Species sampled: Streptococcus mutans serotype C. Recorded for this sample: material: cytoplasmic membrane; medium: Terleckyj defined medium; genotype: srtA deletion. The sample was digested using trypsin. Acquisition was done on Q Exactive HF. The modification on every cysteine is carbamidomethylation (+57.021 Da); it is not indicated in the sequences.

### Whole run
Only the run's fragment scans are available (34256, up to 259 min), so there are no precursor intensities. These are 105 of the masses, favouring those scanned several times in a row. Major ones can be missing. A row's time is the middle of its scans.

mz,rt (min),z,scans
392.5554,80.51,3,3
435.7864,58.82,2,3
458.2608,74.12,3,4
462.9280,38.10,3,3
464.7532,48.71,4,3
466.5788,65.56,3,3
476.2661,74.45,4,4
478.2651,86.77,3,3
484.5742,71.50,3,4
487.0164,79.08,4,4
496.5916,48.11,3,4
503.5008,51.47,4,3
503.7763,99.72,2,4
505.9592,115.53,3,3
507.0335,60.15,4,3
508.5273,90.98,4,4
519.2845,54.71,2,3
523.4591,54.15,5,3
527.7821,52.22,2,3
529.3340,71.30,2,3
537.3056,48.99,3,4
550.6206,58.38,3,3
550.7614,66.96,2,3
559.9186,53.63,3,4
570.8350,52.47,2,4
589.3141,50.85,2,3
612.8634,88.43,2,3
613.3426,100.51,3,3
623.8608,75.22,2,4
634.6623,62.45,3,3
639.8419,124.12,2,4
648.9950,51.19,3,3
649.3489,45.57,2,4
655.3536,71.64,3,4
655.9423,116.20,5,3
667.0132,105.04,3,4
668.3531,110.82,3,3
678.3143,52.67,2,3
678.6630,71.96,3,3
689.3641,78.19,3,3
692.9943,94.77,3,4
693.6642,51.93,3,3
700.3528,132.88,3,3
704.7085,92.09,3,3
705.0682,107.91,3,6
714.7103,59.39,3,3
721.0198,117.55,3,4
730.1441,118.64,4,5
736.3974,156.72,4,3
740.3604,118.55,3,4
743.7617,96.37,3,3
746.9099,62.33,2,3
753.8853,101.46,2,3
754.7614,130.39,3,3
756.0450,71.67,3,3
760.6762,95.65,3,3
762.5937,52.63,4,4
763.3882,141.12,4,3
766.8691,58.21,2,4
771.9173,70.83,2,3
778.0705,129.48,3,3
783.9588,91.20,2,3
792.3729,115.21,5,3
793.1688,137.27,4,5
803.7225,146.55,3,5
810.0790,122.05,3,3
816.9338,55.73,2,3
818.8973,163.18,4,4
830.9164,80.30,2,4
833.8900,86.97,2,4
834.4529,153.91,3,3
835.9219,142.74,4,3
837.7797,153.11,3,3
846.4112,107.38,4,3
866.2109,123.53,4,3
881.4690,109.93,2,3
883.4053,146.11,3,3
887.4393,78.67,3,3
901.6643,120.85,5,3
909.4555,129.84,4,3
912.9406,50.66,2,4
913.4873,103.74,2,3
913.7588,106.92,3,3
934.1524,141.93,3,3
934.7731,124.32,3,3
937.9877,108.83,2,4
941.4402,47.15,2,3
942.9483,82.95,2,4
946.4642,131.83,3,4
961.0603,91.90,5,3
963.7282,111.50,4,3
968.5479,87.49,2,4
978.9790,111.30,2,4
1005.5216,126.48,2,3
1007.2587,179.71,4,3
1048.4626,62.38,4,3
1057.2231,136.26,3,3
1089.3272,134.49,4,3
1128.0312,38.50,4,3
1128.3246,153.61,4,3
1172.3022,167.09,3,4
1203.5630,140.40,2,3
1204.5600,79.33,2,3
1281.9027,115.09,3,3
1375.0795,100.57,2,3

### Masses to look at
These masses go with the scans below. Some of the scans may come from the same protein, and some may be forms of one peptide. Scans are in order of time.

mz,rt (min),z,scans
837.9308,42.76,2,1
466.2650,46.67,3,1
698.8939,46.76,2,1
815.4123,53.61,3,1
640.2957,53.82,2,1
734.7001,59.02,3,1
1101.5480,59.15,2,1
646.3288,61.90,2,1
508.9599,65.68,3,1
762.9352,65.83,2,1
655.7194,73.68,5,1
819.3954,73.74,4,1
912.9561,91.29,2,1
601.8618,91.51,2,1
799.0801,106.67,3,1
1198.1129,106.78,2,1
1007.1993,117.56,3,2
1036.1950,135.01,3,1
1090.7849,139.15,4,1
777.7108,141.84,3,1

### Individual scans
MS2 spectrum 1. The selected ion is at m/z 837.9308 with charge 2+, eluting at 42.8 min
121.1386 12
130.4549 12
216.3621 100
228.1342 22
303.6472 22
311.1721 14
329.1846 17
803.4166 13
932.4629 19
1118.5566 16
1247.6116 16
Matched peaks: 803.4166 (y8), 932.4629 (y9), 1118.5566 (y11), 1247.6116 (y12), 228.1342 (b2), 329.1846 (b3), 311.1721 (b3-18)
Ranking:
1) VQTVESVETAGAEVQK - 90%

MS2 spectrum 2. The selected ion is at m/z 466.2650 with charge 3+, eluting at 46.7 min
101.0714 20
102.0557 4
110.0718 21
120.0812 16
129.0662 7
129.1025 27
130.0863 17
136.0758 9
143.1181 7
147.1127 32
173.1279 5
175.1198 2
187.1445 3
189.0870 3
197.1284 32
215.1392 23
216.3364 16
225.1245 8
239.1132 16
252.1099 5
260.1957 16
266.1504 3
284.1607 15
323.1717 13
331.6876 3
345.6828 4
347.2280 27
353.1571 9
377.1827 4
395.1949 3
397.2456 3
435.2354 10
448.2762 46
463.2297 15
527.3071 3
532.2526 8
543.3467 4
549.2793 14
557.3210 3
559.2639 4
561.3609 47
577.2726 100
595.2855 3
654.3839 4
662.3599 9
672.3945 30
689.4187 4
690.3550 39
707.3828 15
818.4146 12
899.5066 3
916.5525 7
Matched peaks: 147.1127 (y1), 260.1957 (y2), 347.2280 (y3), 448.2762 (y4), 561.3609 (y5), 689.4187 (y6), 916.5525 (y8), 527.3071 (y9^2+), 595.2855 (b5), 129.1025 (y1-18), 130.0863 (y1-17), 543.3467 (y5-18), 672.3945 (y6-17), 225.1245 (b2-18), 463.2297 (b4-18), 577.2726 (b5-18), 690.3550 (b6-18), 345.6828 (b6-18^2+), 818.4146 (b7-18), 102.0557 (a1), 215.1392 (a2), 189.0870 (internal TS), 239.1132 (internal TH), 252.1099 (internal HN), 353.1571 (internal THN), 101.0714 (immonium Q), 110.0718 (immonium H)
Ranking:
1) ELTHNLQLTSLK - 99%

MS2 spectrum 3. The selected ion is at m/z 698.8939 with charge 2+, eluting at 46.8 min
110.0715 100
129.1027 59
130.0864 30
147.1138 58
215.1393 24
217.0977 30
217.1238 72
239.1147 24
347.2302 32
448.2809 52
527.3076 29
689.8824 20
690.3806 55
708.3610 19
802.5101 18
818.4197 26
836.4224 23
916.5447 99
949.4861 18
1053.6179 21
Same neutral mass as scan 2, in a different charge state and at about the same time. Shared peaks include that scan's y1, y3, y4, y8 and y9^2+.
Matched peaks: 147.1138 (y1), 347.2302 (y3), 448.2809 (y4), 802.5101 (y7), 916.5447 (y8), 1053.6179 (y9), 527.3076 (y9^2+), 708.3610 (b6), 836.4224 (b7), 129.1027 (y1-18), 130.0864 (y1-17), 818.4197 (b7-18), 215.1393 (a2), 689.8824 (precursor-18^2+), 690.3806 (precursor-17^2+), 239.1147 (internal TH), 110.0715 (immonium H)
Ranking:
1) ELTHNLQLTSLK - 99%

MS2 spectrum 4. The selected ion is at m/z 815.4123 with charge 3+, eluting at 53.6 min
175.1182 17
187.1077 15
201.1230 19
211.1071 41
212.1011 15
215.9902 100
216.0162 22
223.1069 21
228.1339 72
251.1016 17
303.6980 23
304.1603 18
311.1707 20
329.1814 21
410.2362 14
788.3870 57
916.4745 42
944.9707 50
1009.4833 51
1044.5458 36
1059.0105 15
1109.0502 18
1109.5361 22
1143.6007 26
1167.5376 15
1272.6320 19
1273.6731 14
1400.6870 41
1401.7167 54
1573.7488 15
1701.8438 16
Relative to scan 1, this peptide measures about 769.37 Da heavier. The peaks in common include scan 1's b2 and b3. Shifted by that mass: that scan's y9 to 1701.8438 (y16 here).
Matched peaks: 175.1182 (y1), 304.1603 (y2), 788.3870 (y7), 916.4745 (y8), 1044.5458 (y9), 1143.6007 (y10), 1701.8438 (y16), 1109.0502 (y21^2+), 228.1339 (b2), 329.1814 (b3), 1400.6870 (b14), 211.1071 (b2-17), 311.1707 (b3-18), 410.2362 (b4-18), 187.1077 (internal SV), 201.1230 (internal TV)
Ranking:
1) VQTVESVETAGAEVQKGNAIEER - 90%

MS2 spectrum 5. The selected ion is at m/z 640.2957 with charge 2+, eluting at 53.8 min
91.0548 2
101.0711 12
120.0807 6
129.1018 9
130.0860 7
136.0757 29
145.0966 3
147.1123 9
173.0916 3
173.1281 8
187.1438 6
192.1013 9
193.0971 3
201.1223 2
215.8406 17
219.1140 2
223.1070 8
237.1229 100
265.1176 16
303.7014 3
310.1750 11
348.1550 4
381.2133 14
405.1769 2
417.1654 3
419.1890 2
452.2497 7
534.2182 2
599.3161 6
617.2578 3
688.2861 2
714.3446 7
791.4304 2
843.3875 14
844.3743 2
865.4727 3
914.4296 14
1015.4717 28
Matched peaks: 147.1123 (y1), 310.1750 (y2), 381.2133 (y3), 452.2497 (y4), 599.3161 (y5), 714.3446 (y6), 843.3875 (y7), 914.4296 (y8), 1015.4717 (y9), 265.1176 (b2), 129.1018 (y1-18), 130.0860 (y1-17), 348.1550 (b3-18), 419.1890 (b4-18), 237.1229 (a2), 145.0966 (internal TA-28), 173.0916 (internal TA), 219.1140 (internal FA), 405.1769 (internal DFAA), 120.0807 (immonium F), 136.0757 (immonium Y)
Ranking:
1) TYTAEDFAAYK - 99%

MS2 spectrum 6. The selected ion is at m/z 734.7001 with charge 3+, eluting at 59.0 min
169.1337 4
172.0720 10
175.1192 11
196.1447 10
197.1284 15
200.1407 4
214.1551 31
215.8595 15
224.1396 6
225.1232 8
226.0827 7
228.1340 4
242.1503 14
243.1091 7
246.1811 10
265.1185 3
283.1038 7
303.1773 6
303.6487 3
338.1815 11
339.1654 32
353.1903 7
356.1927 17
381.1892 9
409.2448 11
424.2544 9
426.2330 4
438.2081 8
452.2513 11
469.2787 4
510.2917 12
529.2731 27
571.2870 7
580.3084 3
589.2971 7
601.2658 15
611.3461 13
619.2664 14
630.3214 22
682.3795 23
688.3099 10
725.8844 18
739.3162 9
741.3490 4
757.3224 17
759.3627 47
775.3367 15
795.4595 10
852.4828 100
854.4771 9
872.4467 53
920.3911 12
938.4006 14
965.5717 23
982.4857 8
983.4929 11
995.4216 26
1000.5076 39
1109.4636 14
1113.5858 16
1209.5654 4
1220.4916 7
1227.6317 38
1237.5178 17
Matched peaks: 246.1811 (y2), 409.2448 (y3), 510.2917 (y4), 611.3461 (y5), 682.3795 (y6), 795.4595 (y7), 852.4828 (y8), 965.5717 (y9), 381.1892 (b4), 438.2081 (b5), 601.2658 (b6), 688.3099 (b7), 775.3367 (b8), 938.4006 (b9), 995.4216 (b10), 1109.4636 (b11), 1237.5178 (b12), 619.2664 (b12^2+), 757.3224 (b8-18), 920.3911 (b9-18), 1220.4916 (b12-17), 353.1903 (a4)
Ranking:
1) TAAHGYSSYGNQIGLATTYVK - 99%
Probable second peptide in the scan: QINLQIETPEAGR, charge 2, m/z 734.89; its peaks: 175.1192 (y1), 242.1503 (b2), 303.1773 (y3), 356.1927 (b3), 469.2787 (b4), 529.2731 (y5), 630.3214 (y6), 759.3627 (y7), 872.4467 (y8), 1000.5076 (y9), 1113.5858 (y10), 1227.6317 (y11)

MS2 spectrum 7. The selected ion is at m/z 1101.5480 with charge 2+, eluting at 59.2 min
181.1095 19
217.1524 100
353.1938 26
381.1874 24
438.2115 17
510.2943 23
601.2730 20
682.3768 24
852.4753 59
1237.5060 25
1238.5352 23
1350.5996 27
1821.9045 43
The same neutral mass as scan 6, in a different charge state and at about the same time. Shared peaks include that scan's b4, b5, b6, b12, y4, y6 and y8.
Matched peaks: 510.2943 (y4), 682.3768 (y6), 852.4753 (y8), 1821.9045 (y17), 381.1874 (b4), 438.2115 (b5), 601.2730 (b6), 1237.5060 (b12), 1350.5996 (b13), 353.1938 (a4)
Ranking:
1) TAAHGYSSYGNQIGLATTYVK - 90%

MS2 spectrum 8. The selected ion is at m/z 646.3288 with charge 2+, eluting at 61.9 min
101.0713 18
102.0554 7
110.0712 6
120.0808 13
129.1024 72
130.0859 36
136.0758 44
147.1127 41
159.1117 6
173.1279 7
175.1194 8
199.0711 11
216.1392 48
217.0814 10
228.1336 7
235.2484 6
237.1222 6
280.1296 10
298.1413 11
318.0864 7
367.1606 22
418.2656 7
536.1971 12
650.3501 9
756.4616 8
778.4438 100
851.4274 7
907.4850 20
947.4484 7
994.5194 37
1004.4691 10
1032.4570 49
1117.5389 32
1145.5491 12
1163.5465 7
Matched peaks: no ion series assigned
Ranking: no peptide assigned

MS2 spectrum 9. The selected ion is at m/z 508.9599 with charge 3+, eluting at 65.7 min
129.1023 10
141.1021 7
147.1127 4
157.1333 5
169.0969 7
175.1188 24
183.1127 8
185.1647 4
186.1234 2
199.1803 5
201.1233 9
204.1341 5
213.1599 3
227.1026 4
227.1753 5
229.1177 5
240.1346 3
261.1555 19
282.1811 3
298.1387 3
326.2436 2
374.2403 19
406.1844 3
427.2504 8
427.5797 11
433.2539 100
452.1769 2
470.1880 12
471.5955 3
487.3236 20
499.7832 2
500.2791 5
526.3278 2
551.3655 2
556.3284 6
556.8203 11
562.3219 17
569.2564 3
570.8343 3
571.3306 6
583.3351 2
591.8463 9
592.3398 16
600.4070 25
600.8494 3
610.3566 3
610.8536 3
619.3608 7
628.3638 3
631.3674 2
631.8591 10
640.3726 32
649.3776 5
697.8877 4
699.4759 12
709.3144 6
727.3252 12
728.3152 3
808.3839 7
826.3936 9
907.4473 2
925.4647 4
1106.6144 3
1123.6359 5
Matched peaks: 147.1127 (y1), 204.1341 (y2), 261.1555 (y3), 374.2403 (y4), 487.3236 (y5), 600.4070 (y6), 699.4759 (y7), 727.3252 (b7), 826.3936 (b8), 925.4647 (b9), 129.1023 (y1-18), 186.1234 (y2-18), 240.1346 (b2-18), 169.0969 (b3-18^2+), 298.1387 (b6-17^2+), 709.3144 (b7-18), 808.3839 (b8-18), 907.4473 (b9-18), 326.2436 (internal VIL), 470.1880 (internal PEAGD), 569.2564 (internal PEAGDV)
Ranking:
1) EKPEAGDVVILLGGK - 99%

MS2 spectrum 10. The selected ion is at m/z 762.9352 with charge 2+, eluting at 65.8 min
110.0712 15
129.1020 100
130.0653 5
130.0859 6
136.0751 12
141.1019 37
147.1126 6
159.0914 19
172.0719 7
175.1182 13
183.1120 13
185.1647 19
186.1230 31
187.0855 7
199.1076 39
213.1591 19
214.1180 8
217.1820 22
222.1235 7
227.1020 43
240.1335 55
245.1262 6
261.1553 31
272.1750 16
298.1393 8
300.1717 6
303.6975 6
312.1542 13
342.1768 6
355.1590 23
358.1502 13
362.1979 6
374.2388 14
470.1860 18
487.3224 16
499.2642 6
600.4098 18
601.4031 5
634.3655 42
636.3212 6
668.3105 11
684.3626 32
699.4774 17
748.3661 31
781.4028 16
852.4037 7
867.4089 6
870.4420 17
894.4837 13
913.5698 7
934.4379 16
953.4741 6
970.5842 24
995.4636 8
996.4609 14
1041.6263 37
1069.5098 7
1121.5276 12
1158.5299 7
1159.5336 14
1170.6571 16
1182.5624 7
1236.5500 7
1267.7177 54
The same neutral mass as scan 9, at another charge and at about the same time. Recurring here: scan 9's y1, y3, y4, y5, y6 and y7.
Matched peaks: 147.1126 (y1), 261.1553 (y3), 374.2388 (y4), 487.3224 (y5), 600.4098 (y6), 699.4774 (y7), 913.5698 (y9), 970.5842 (y10), 1041.6263 (y11), 1267.7177 (y13), 634.3655 (y13^2+), 129.1020 (y1-18), 130.0859 (y1-17), 186.1230 (y2-18), 240.1335 (b2-18), 355.1590 (b7-18^2+), 298.1393 (internal PEA), 470.1860 (internal PEAGD)
Ranking:
1) EKPEAGDVVILLGGK - 99%
Probable second peptide in the scan: IWGNIPEQLDEINEHHTNK, charge 3, m/z 763.04; its peaks: 300.1717 (b2), 499.2642 (y4), 636.3212 (y5), 1121.5276 (y9), 1236.5500 (y10)

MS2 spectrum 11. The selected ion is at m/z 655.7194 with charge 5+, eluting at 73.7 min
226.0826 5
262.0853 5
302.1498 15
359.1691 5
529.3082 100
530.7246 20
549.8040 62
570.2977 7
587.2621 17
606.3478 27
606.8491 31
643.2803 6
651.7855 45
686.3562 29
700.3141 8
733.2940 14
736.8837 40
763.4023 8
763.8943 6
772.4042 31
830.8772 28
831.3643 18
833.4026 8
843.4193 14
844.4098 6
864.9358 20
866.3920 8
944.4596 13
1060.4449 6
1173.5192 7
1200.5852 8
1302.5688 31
Matched peaks: 529.3082 (y5), 549.8040 (y11^2+), 606.3478 (y12^2+), 686.3562 (y13^2+), 736.8837 (y14^2+), 772.4042 (y15^2+), 864.9358 (y18^2+), 733.2940 (b6), 1060.4449 (b9), 530.7246 (b9^2+), 1173.5192 (b10), 587.2621 (b10^2+), 1302.5688 (b11), 651.7855 (b11^2+), 700.3141 (b12^2+), 830.8772 (b15^2+), 866.3920 (b16^2+), 302.1498 (y3-17), 763.4023 (y15-18^2+), 763.8943 (y15-17^2+), 226.0826 (b2-18), 643.2803 (b11-17^2+), 262.0853 (internal TC), 359.1691 (internal PFGG), 606.8491 (y12^2+ 13C)
Ranking:
1) NETHNHPTEIEPFGGAATCIGGAIRDPLSGR - 90%

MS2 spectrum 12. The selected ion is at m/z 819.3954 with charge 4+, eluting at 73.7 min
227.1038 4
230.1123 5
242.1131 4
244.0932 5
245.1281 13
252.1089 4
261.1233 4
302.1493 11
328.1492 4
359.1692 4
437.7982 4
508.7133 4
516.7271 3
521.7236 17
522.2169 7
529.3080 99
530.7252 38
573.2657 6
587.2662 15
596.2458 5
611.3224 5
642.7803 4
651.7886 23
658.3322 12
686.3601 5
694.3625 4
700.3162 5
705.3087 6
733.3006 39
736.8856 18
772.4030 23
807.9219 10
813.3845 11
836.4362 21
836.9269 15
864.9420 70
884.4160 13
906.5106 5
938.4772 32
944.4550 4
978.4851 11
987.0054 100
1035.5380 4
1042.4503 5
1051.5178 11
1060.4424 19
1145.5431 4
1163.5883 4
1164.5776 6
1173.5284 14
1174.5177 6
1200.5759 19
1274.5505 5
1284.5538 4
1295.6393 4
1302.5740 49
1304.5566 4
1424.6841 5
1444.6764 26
Same neutral mass as scan 11, at another charge and at about the same time. The peaks in common include scan 11's b11, b11^2+, b12^2+, y5, y13^2+, y14^2+, y15^2+ and y18^2+.
Matched peaks: 529.3080 (y5), 686.3601 (y13^2+), 736.8856 (y14^2+), 772.4030 (y15^2+), 807.9219 (y16^2+), 836.4362 (y17^2+), 864.9420 (y18^2+), 938.4772 (y19^2+), 987.0054 (y20^2+), 658.3322 (y20^3+), 1051.5178 (y21^2+), 244.0932 (b2), 596.2458 (b5), 733.3006 (b6), 1060.4424 (b9), 530.7252 (b9^2+), 1173.5284 (b10), 587.2662 (b10^2+), 1302.5740 (b11), 651.7886 (b11^2+), 700.3162 (b12^2+), 302.1493 (y3-17), 978.4851 (y20-17^2+), 1163.5883 (y23-18^2+), 521.7236 (b9-18^2+), 522.2169 (b9-17^2+), 1284.5538 (b11-18), 642.7803 (b11-18^2+), 705.3087 (a6), 227.1038 (internal EP), 245.1281 (internal PF), 252.1089 (internal HN), 328.1492 (internal PTE), 359.1692 (internal PFGG)
Ranking:
1) NETHNHPTEIEPFGGAATCIGGAIRDPLSGR - 90%

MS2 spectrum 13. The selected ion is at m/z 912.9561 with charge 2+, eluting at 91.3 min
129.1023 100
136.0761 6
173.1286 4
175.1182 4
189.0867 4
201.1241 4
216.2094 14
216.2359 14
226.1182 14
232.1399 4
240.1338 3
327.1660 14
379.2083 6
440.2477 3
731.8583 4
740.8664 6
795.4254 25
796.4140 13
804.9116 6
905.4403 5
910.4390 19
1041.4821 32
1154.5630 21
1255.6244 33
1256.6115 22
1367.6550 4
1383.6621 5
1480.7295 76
Matched peaks: 175.1182 (y1), 232.1399 (y2), 379.2083 (y3), 795.4254 (y7), 910.4390 (y8), 1041.4821 (y9), 1154.5630 (y10), 1255.6244 (y11), 1383.6621 (y12), 1480.7295 (y13), 740.8664 (y13^2+), 804.9116 (y14^2+), 731.8583 (y13-18^2+), 327.1660 (b3-18), 189.0867 (a2), 226.1182 (internal PQ), 440.2477 (internal PQTL)
Ranking:
1) SEKPQTLMDMATIFGR - 99%

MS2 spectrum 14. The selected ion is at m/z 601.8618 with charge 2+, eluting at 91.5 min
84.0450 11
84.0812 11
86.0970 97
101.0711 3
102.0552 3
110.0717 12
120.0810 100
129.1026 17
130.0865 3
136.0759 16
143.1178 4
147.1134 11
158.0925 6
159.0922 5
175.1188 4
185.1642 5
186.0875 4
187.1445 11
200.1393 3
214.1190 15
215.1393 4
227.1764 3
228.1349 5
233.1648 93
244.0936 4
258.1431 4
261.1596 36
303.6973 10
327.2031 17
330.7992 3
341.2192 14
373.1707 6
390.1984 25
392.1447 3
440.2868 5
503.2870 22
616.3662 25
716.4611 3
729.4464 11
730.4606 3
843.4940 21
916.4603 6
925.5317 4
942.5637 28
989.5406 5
Matched peaks: 147.1134 (y1), 390.1984 (y3), 503.2870 (y4), 616.3662 (y5), 729.4464 (y6), 843.4940 (y7), 942.5637 (y8), 261.1596 (b2), 129.1026 (y1-18), 130.0865 (y1-17), 258.1431 (y2-18), 373.1707 (y3-17), 925.5317 (y8-17), 233.1648 (a2), 200.1393 (internal NI-28), 214.1190 (internal VN), 227.1764 (internal IL), 228.1349 (internal NI), 244.0936 (internal NE), 327.2031 (internal IVN), 341.2192 (internal NIL), 440.2868 (internal IVNI), 84.0450 (immonium E-18), 84.0812 (immonium K-17), 86.0970 (immonium L/I), 102.0552 (immonium E), 120.0810 (immonium F)
Ranking:
1) FIVNILLNEK - 99%

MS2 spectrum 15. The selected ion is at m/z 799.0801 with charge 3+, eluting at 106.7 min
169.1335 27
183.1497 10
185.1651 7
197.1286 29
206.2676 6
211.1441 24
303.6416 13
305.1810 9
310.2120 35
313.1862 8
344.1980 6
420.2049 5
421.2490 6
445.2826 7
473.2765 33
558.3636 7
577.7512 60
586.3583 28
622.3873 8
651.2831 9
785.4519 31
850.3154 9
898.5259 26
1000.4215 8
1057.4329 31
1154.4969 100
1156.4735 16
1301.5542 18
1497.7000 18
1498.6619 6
Matched peaks: 305.1810 (y3), 420.2049 (y4), 1000.4215 (y9), 1057.4329 (y10), 1154.4969 (y11), 577.7512 (y11^2+), 1301.5542 (y12), 651.2831 (y12^2+), 1497.7000 (y14), 313.1862 (b3), 622.3873 (b6), 785.4519 (b7), 898.5259 (b8), 169.1335 (internal PV-28), 183.1497 (internal PL-28), 197.1286 (internal PV), 211.1441 (internal PL), 310.2120 (internal PLV), 344.1980 (internal PVF), 473.2765 (internal PLVY), 586.3583 (internal PLVYI)
Ranking:
1) IAQPLVYIPVFPGSNSEYDSAK - 90%

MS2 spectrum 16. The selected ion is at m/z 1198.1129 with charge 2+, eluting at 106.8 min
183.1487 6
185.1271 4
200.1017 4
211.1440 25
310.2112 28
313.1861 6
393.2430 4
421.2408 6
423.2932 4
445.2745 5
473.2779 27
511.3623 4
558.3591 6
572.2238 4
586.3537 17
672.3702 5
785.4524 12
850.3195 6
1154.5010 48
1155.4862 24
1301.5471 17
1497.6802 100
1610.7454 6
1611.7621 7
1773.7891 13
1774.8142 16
Same neutral mass as scan 15, at another charge and at about the same time. The peaks in common include that scan's b3, b7, y11, y12 and y14.
Matched peaks: 1154.5010 (y11), 1301.5471 (y12), 1497.6802 (y14), 1610.7454 (y15), 185.1271 (b2), 313.1861 (b3), 785.4524 (b7), 183.1487 (internal PL-28), 200.1017 (internal AQ), 211.1440 (internal PL), 310.2112 (internal PLV), 586.3537 (internal PLVYI), 1611.7621 (y15 13C)
Ranking:
1) IAQPLVYIPVFPGSNSEYDSAK - 90%

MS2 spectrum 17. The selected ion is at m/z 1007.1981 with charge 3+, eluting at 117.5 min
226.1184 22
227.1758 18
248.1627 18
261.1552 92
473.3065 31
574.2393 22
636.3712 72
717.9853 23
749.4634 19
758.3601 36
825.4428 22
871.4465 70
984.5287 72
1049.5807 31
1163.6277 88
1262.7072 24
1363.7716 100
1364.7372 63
Matched peaks: 261.1552 (y2), 473.3065 (y4), 636.3712 (y5), 749.4634 (y6), 1049.5807 (y9), 1163.6277 (y10), 1262.7072 (y11), 1363.7716 (y12), 574.2393 (b6), 758.3601 (b8), 871.4465 (b9), 984.5287 (b10), 227.1758 (internal LL)
Ranking:
1) AASSQEALLLLGSDSNVTVNTAQLYLVNK - 90%

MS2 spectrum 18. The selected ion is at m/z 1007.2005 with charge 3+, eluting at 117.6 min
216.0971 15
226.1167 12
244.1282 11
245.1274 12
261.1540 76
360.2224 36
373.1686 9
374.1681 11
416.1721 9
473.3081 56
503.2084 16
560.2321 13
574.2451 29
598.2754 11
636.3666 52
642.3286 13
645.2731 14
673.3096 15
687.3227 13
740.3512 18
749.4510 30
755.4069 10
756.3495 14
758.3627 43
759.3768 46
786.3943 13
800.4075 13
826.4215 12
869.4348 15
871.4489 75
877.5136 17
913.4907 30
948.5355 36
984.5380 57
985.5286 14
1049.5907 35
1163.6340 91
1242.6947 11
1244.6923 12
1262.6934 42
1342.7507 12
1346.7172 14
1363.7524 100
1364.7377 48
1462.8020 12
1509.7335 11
Same precursor as scan 17 and at about the same time. Recurring here: that scan's y2, y4, y5, y6, y9, y10, y11 and y12.
Matched peaks: 261.1540 (y2), 360.2224 (y3), 473.3081 (y4), 636.3666 (y5), 749.4510 (y6), 877.5136 (y7), 948.5355 (y8), 1049.5907 (y9), 1163.6340 (y10), 1262.6934 (y11), 1363.7524 (y12), 1462.8020 (y13), 574.2451 (b6), 645.2731 (b7), 758.3627 (b8), 871.4489 (b9), 984.5380 (b10), 244.1282 (y2-17), 1244.6923 (y11-18), 1346.7172 (y12-17), 740.3512 (b8-18), 216.0971 (internal SQ), 373.1686 (internal LGSD), 416.1721 (internal SQEA)
Ranking:
1) AASSQEALLLLGSDSNVTVNTAQLYLVNK - 99%

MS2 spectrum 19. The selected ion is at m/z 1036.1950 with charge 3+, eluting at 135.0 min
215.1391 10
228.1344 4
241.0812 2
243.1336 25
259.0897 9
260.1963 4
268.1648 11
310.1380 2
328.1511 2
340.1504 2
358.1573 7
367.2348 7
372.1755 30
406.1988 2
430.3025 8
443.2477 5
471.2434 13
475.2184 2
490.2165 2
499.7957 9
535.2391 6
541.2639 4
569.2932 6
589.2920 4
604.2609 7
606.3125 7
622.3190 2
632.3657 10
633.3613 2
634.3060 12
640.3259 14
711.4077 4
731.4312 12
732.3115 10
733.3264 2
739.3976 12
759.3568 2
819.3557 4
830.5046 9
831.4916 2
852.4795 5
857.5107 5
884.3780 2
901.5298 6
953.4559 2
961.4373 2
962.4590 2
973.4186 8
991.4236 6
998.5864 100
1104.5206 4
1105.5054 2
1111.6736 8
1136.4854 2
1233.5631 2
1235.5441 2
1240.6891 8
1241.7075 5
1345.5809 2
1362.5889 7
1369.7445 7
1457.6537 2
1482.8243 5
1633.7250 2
Matched peaks: 260.1963 (y2), 430.3025 (y4), 632.3657 (y6), 731.4312 (y7), 830.5046 (y8), 901.5298 (y9), 998.5864 (y10), 499.7957 (y10^2+), 1111.6736 (y11), 1369.7445 (y13), 1482.8243 (y14), 243.1336 (b2), 372.1755 (b3), 471.2434 (b4), 634.3060 (b5), 961.4373 (b8), 215.1391 (a2), 443.2477 (a4), 606.3125 (a5), 241.0812 (internal EE-18), 259.0897 (internal EE), 268.1648 (internal PAV), 310.1380 (internal PTE-18), 328.1511 (internal PTE), 340.1504 (internal EEV-18), 358.1573 (internal EEV), 367.2348 (internal PAVV), 475.2184 (internal PTEF), 569.2932 (internal PAVVSD), 604.2609 (internal PTEFE)
Ranking:
1) LEEVYPTEFEQSTALEEIPAVVSDAVIK - 99%

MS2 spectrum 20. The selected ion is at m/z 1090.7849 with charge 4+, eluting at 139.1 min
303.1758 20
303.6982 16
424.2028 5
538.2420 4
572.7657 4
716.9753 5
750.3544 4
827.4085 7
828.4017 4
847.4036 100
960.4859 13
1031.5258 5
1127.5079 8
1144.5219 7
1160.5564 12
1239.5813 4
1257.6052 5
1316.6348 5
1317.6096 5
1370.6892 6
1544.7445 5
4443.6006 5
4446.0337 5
Matched peaks: 303.1758 (y2), 750.3544 (y6), 847.4036 (y7), 424.2028 (y7^2+), 960.4859 (y8), 1031.5258 (y9), 1160.5564 (y10), 827.4085 (b7), 1144.5219 (b10), 572.7657 (b10^2+), 1257.6052 (b11), 1370.6892 (b12), 1127.5079 (b10-17), 1239.5813 (b11-18), 1317.6096 (b24-17^2+)
Ranking:
1) HVFSEQVTDTILDEATVQADLNSHAFFAIEALPGQFDQR - 90%

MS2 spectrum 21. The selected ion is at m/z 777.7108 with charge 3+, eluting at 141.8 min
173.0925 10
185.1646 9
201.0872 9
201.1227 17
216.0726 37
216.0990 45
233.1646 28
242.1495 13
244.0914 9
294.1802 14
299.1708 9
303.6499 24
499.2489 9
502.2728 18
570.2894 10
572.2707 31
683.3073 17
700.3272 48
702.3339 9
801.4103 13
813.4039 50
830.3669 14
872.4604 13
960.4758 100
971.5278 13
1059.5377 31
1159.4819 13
Matched peaks: 294.1802 (y2), 572.2707 (y4), 700.3272 (y5), 813.4039 (y6), 960.4758 (y7), 1059.5377 (y8), 201.0872 (b2), 499.2489 (b5), 570.2894 (b6), 830.3669 (b8), 1159.4819 (b11), 683.3073 (b7-18), 173.0925 (a2), 216.0990 (internal QD-28), 242.1495 (internal IQ), 244.0914 (internal QD), 299.1708 (internal QGL)
Ranking:
1) AEQGLAMEVDDLVFIQDYFK - 99%

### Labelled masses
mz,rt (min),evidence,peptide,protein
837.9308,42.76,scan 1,VQTVESVETAGAEVQK,purL
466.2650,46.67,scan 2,ELTHNLQLTSLK,purL
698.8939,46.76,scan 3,ELTHNLQLTSLK,purL
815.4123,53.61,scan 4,VQTVESVETAGAEVQKGNAIEER,purL
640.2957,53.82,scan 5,TYTAEDFAAYK,purL
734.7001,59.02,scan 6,TAAHGYSSYGNQIGLATTYVK,purL
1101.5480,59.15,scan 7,TAAHGYSSYGNQIGLATTYVK,purL
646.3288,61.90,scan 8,unassigned,-
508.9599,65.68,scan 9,EKPEAGDVVILLGGK,purL
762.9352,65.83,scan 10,EKPEAGDVVILLGGK,purL
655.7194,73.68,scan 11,NETHNHPTEIEPFGGAATCIGGAIRDPLSGR,purL
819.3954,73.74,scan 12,NETHNHPTEIEPFGGAATCIGGAIRDPLSGR,purL
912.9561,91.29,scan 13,SEKPQTLMDMATIFGR,purL
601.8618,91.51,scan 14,FIVNILLNEK,purL
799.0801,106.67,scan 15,IAQPLVYIPVFPGSNSEYDSAK,purL
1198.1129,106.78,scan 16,IAQPLVYIPVFPGSNSEYDSAK,purL
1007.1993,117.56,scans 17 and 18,AASSQEALLLLGSDSNVTVNTAQLYLVNK,purL
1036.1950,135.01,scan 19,LEEVYPTEFEQSTALEEIPAVVSDAVIK,purL
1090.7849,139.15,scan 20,HVFSEQVTDTILDEATVQADLNSHAFFAIEALPGQFDQR,purL
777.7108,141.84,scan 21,AEQGLAMEVDDLVFIQDYFK,purL

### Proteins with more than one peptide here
- Scans 1, 2, 3, 4, 5, 6, 7, 9, 10, 11, 12, 13, 14, 15, 16, 17, 18, 19, 20 and 21: 14 peptides of Phosphoribosylformylglycinamidine synthase, (FGAM synthase) (purL, Q8DWL5). These scans cover residues 23-34, 58-125, 174-204, 266-281, 322-352, 387-407, 436-450, 465-487, 942-969, 974-995 and 1052-1061 of its 1241 residues.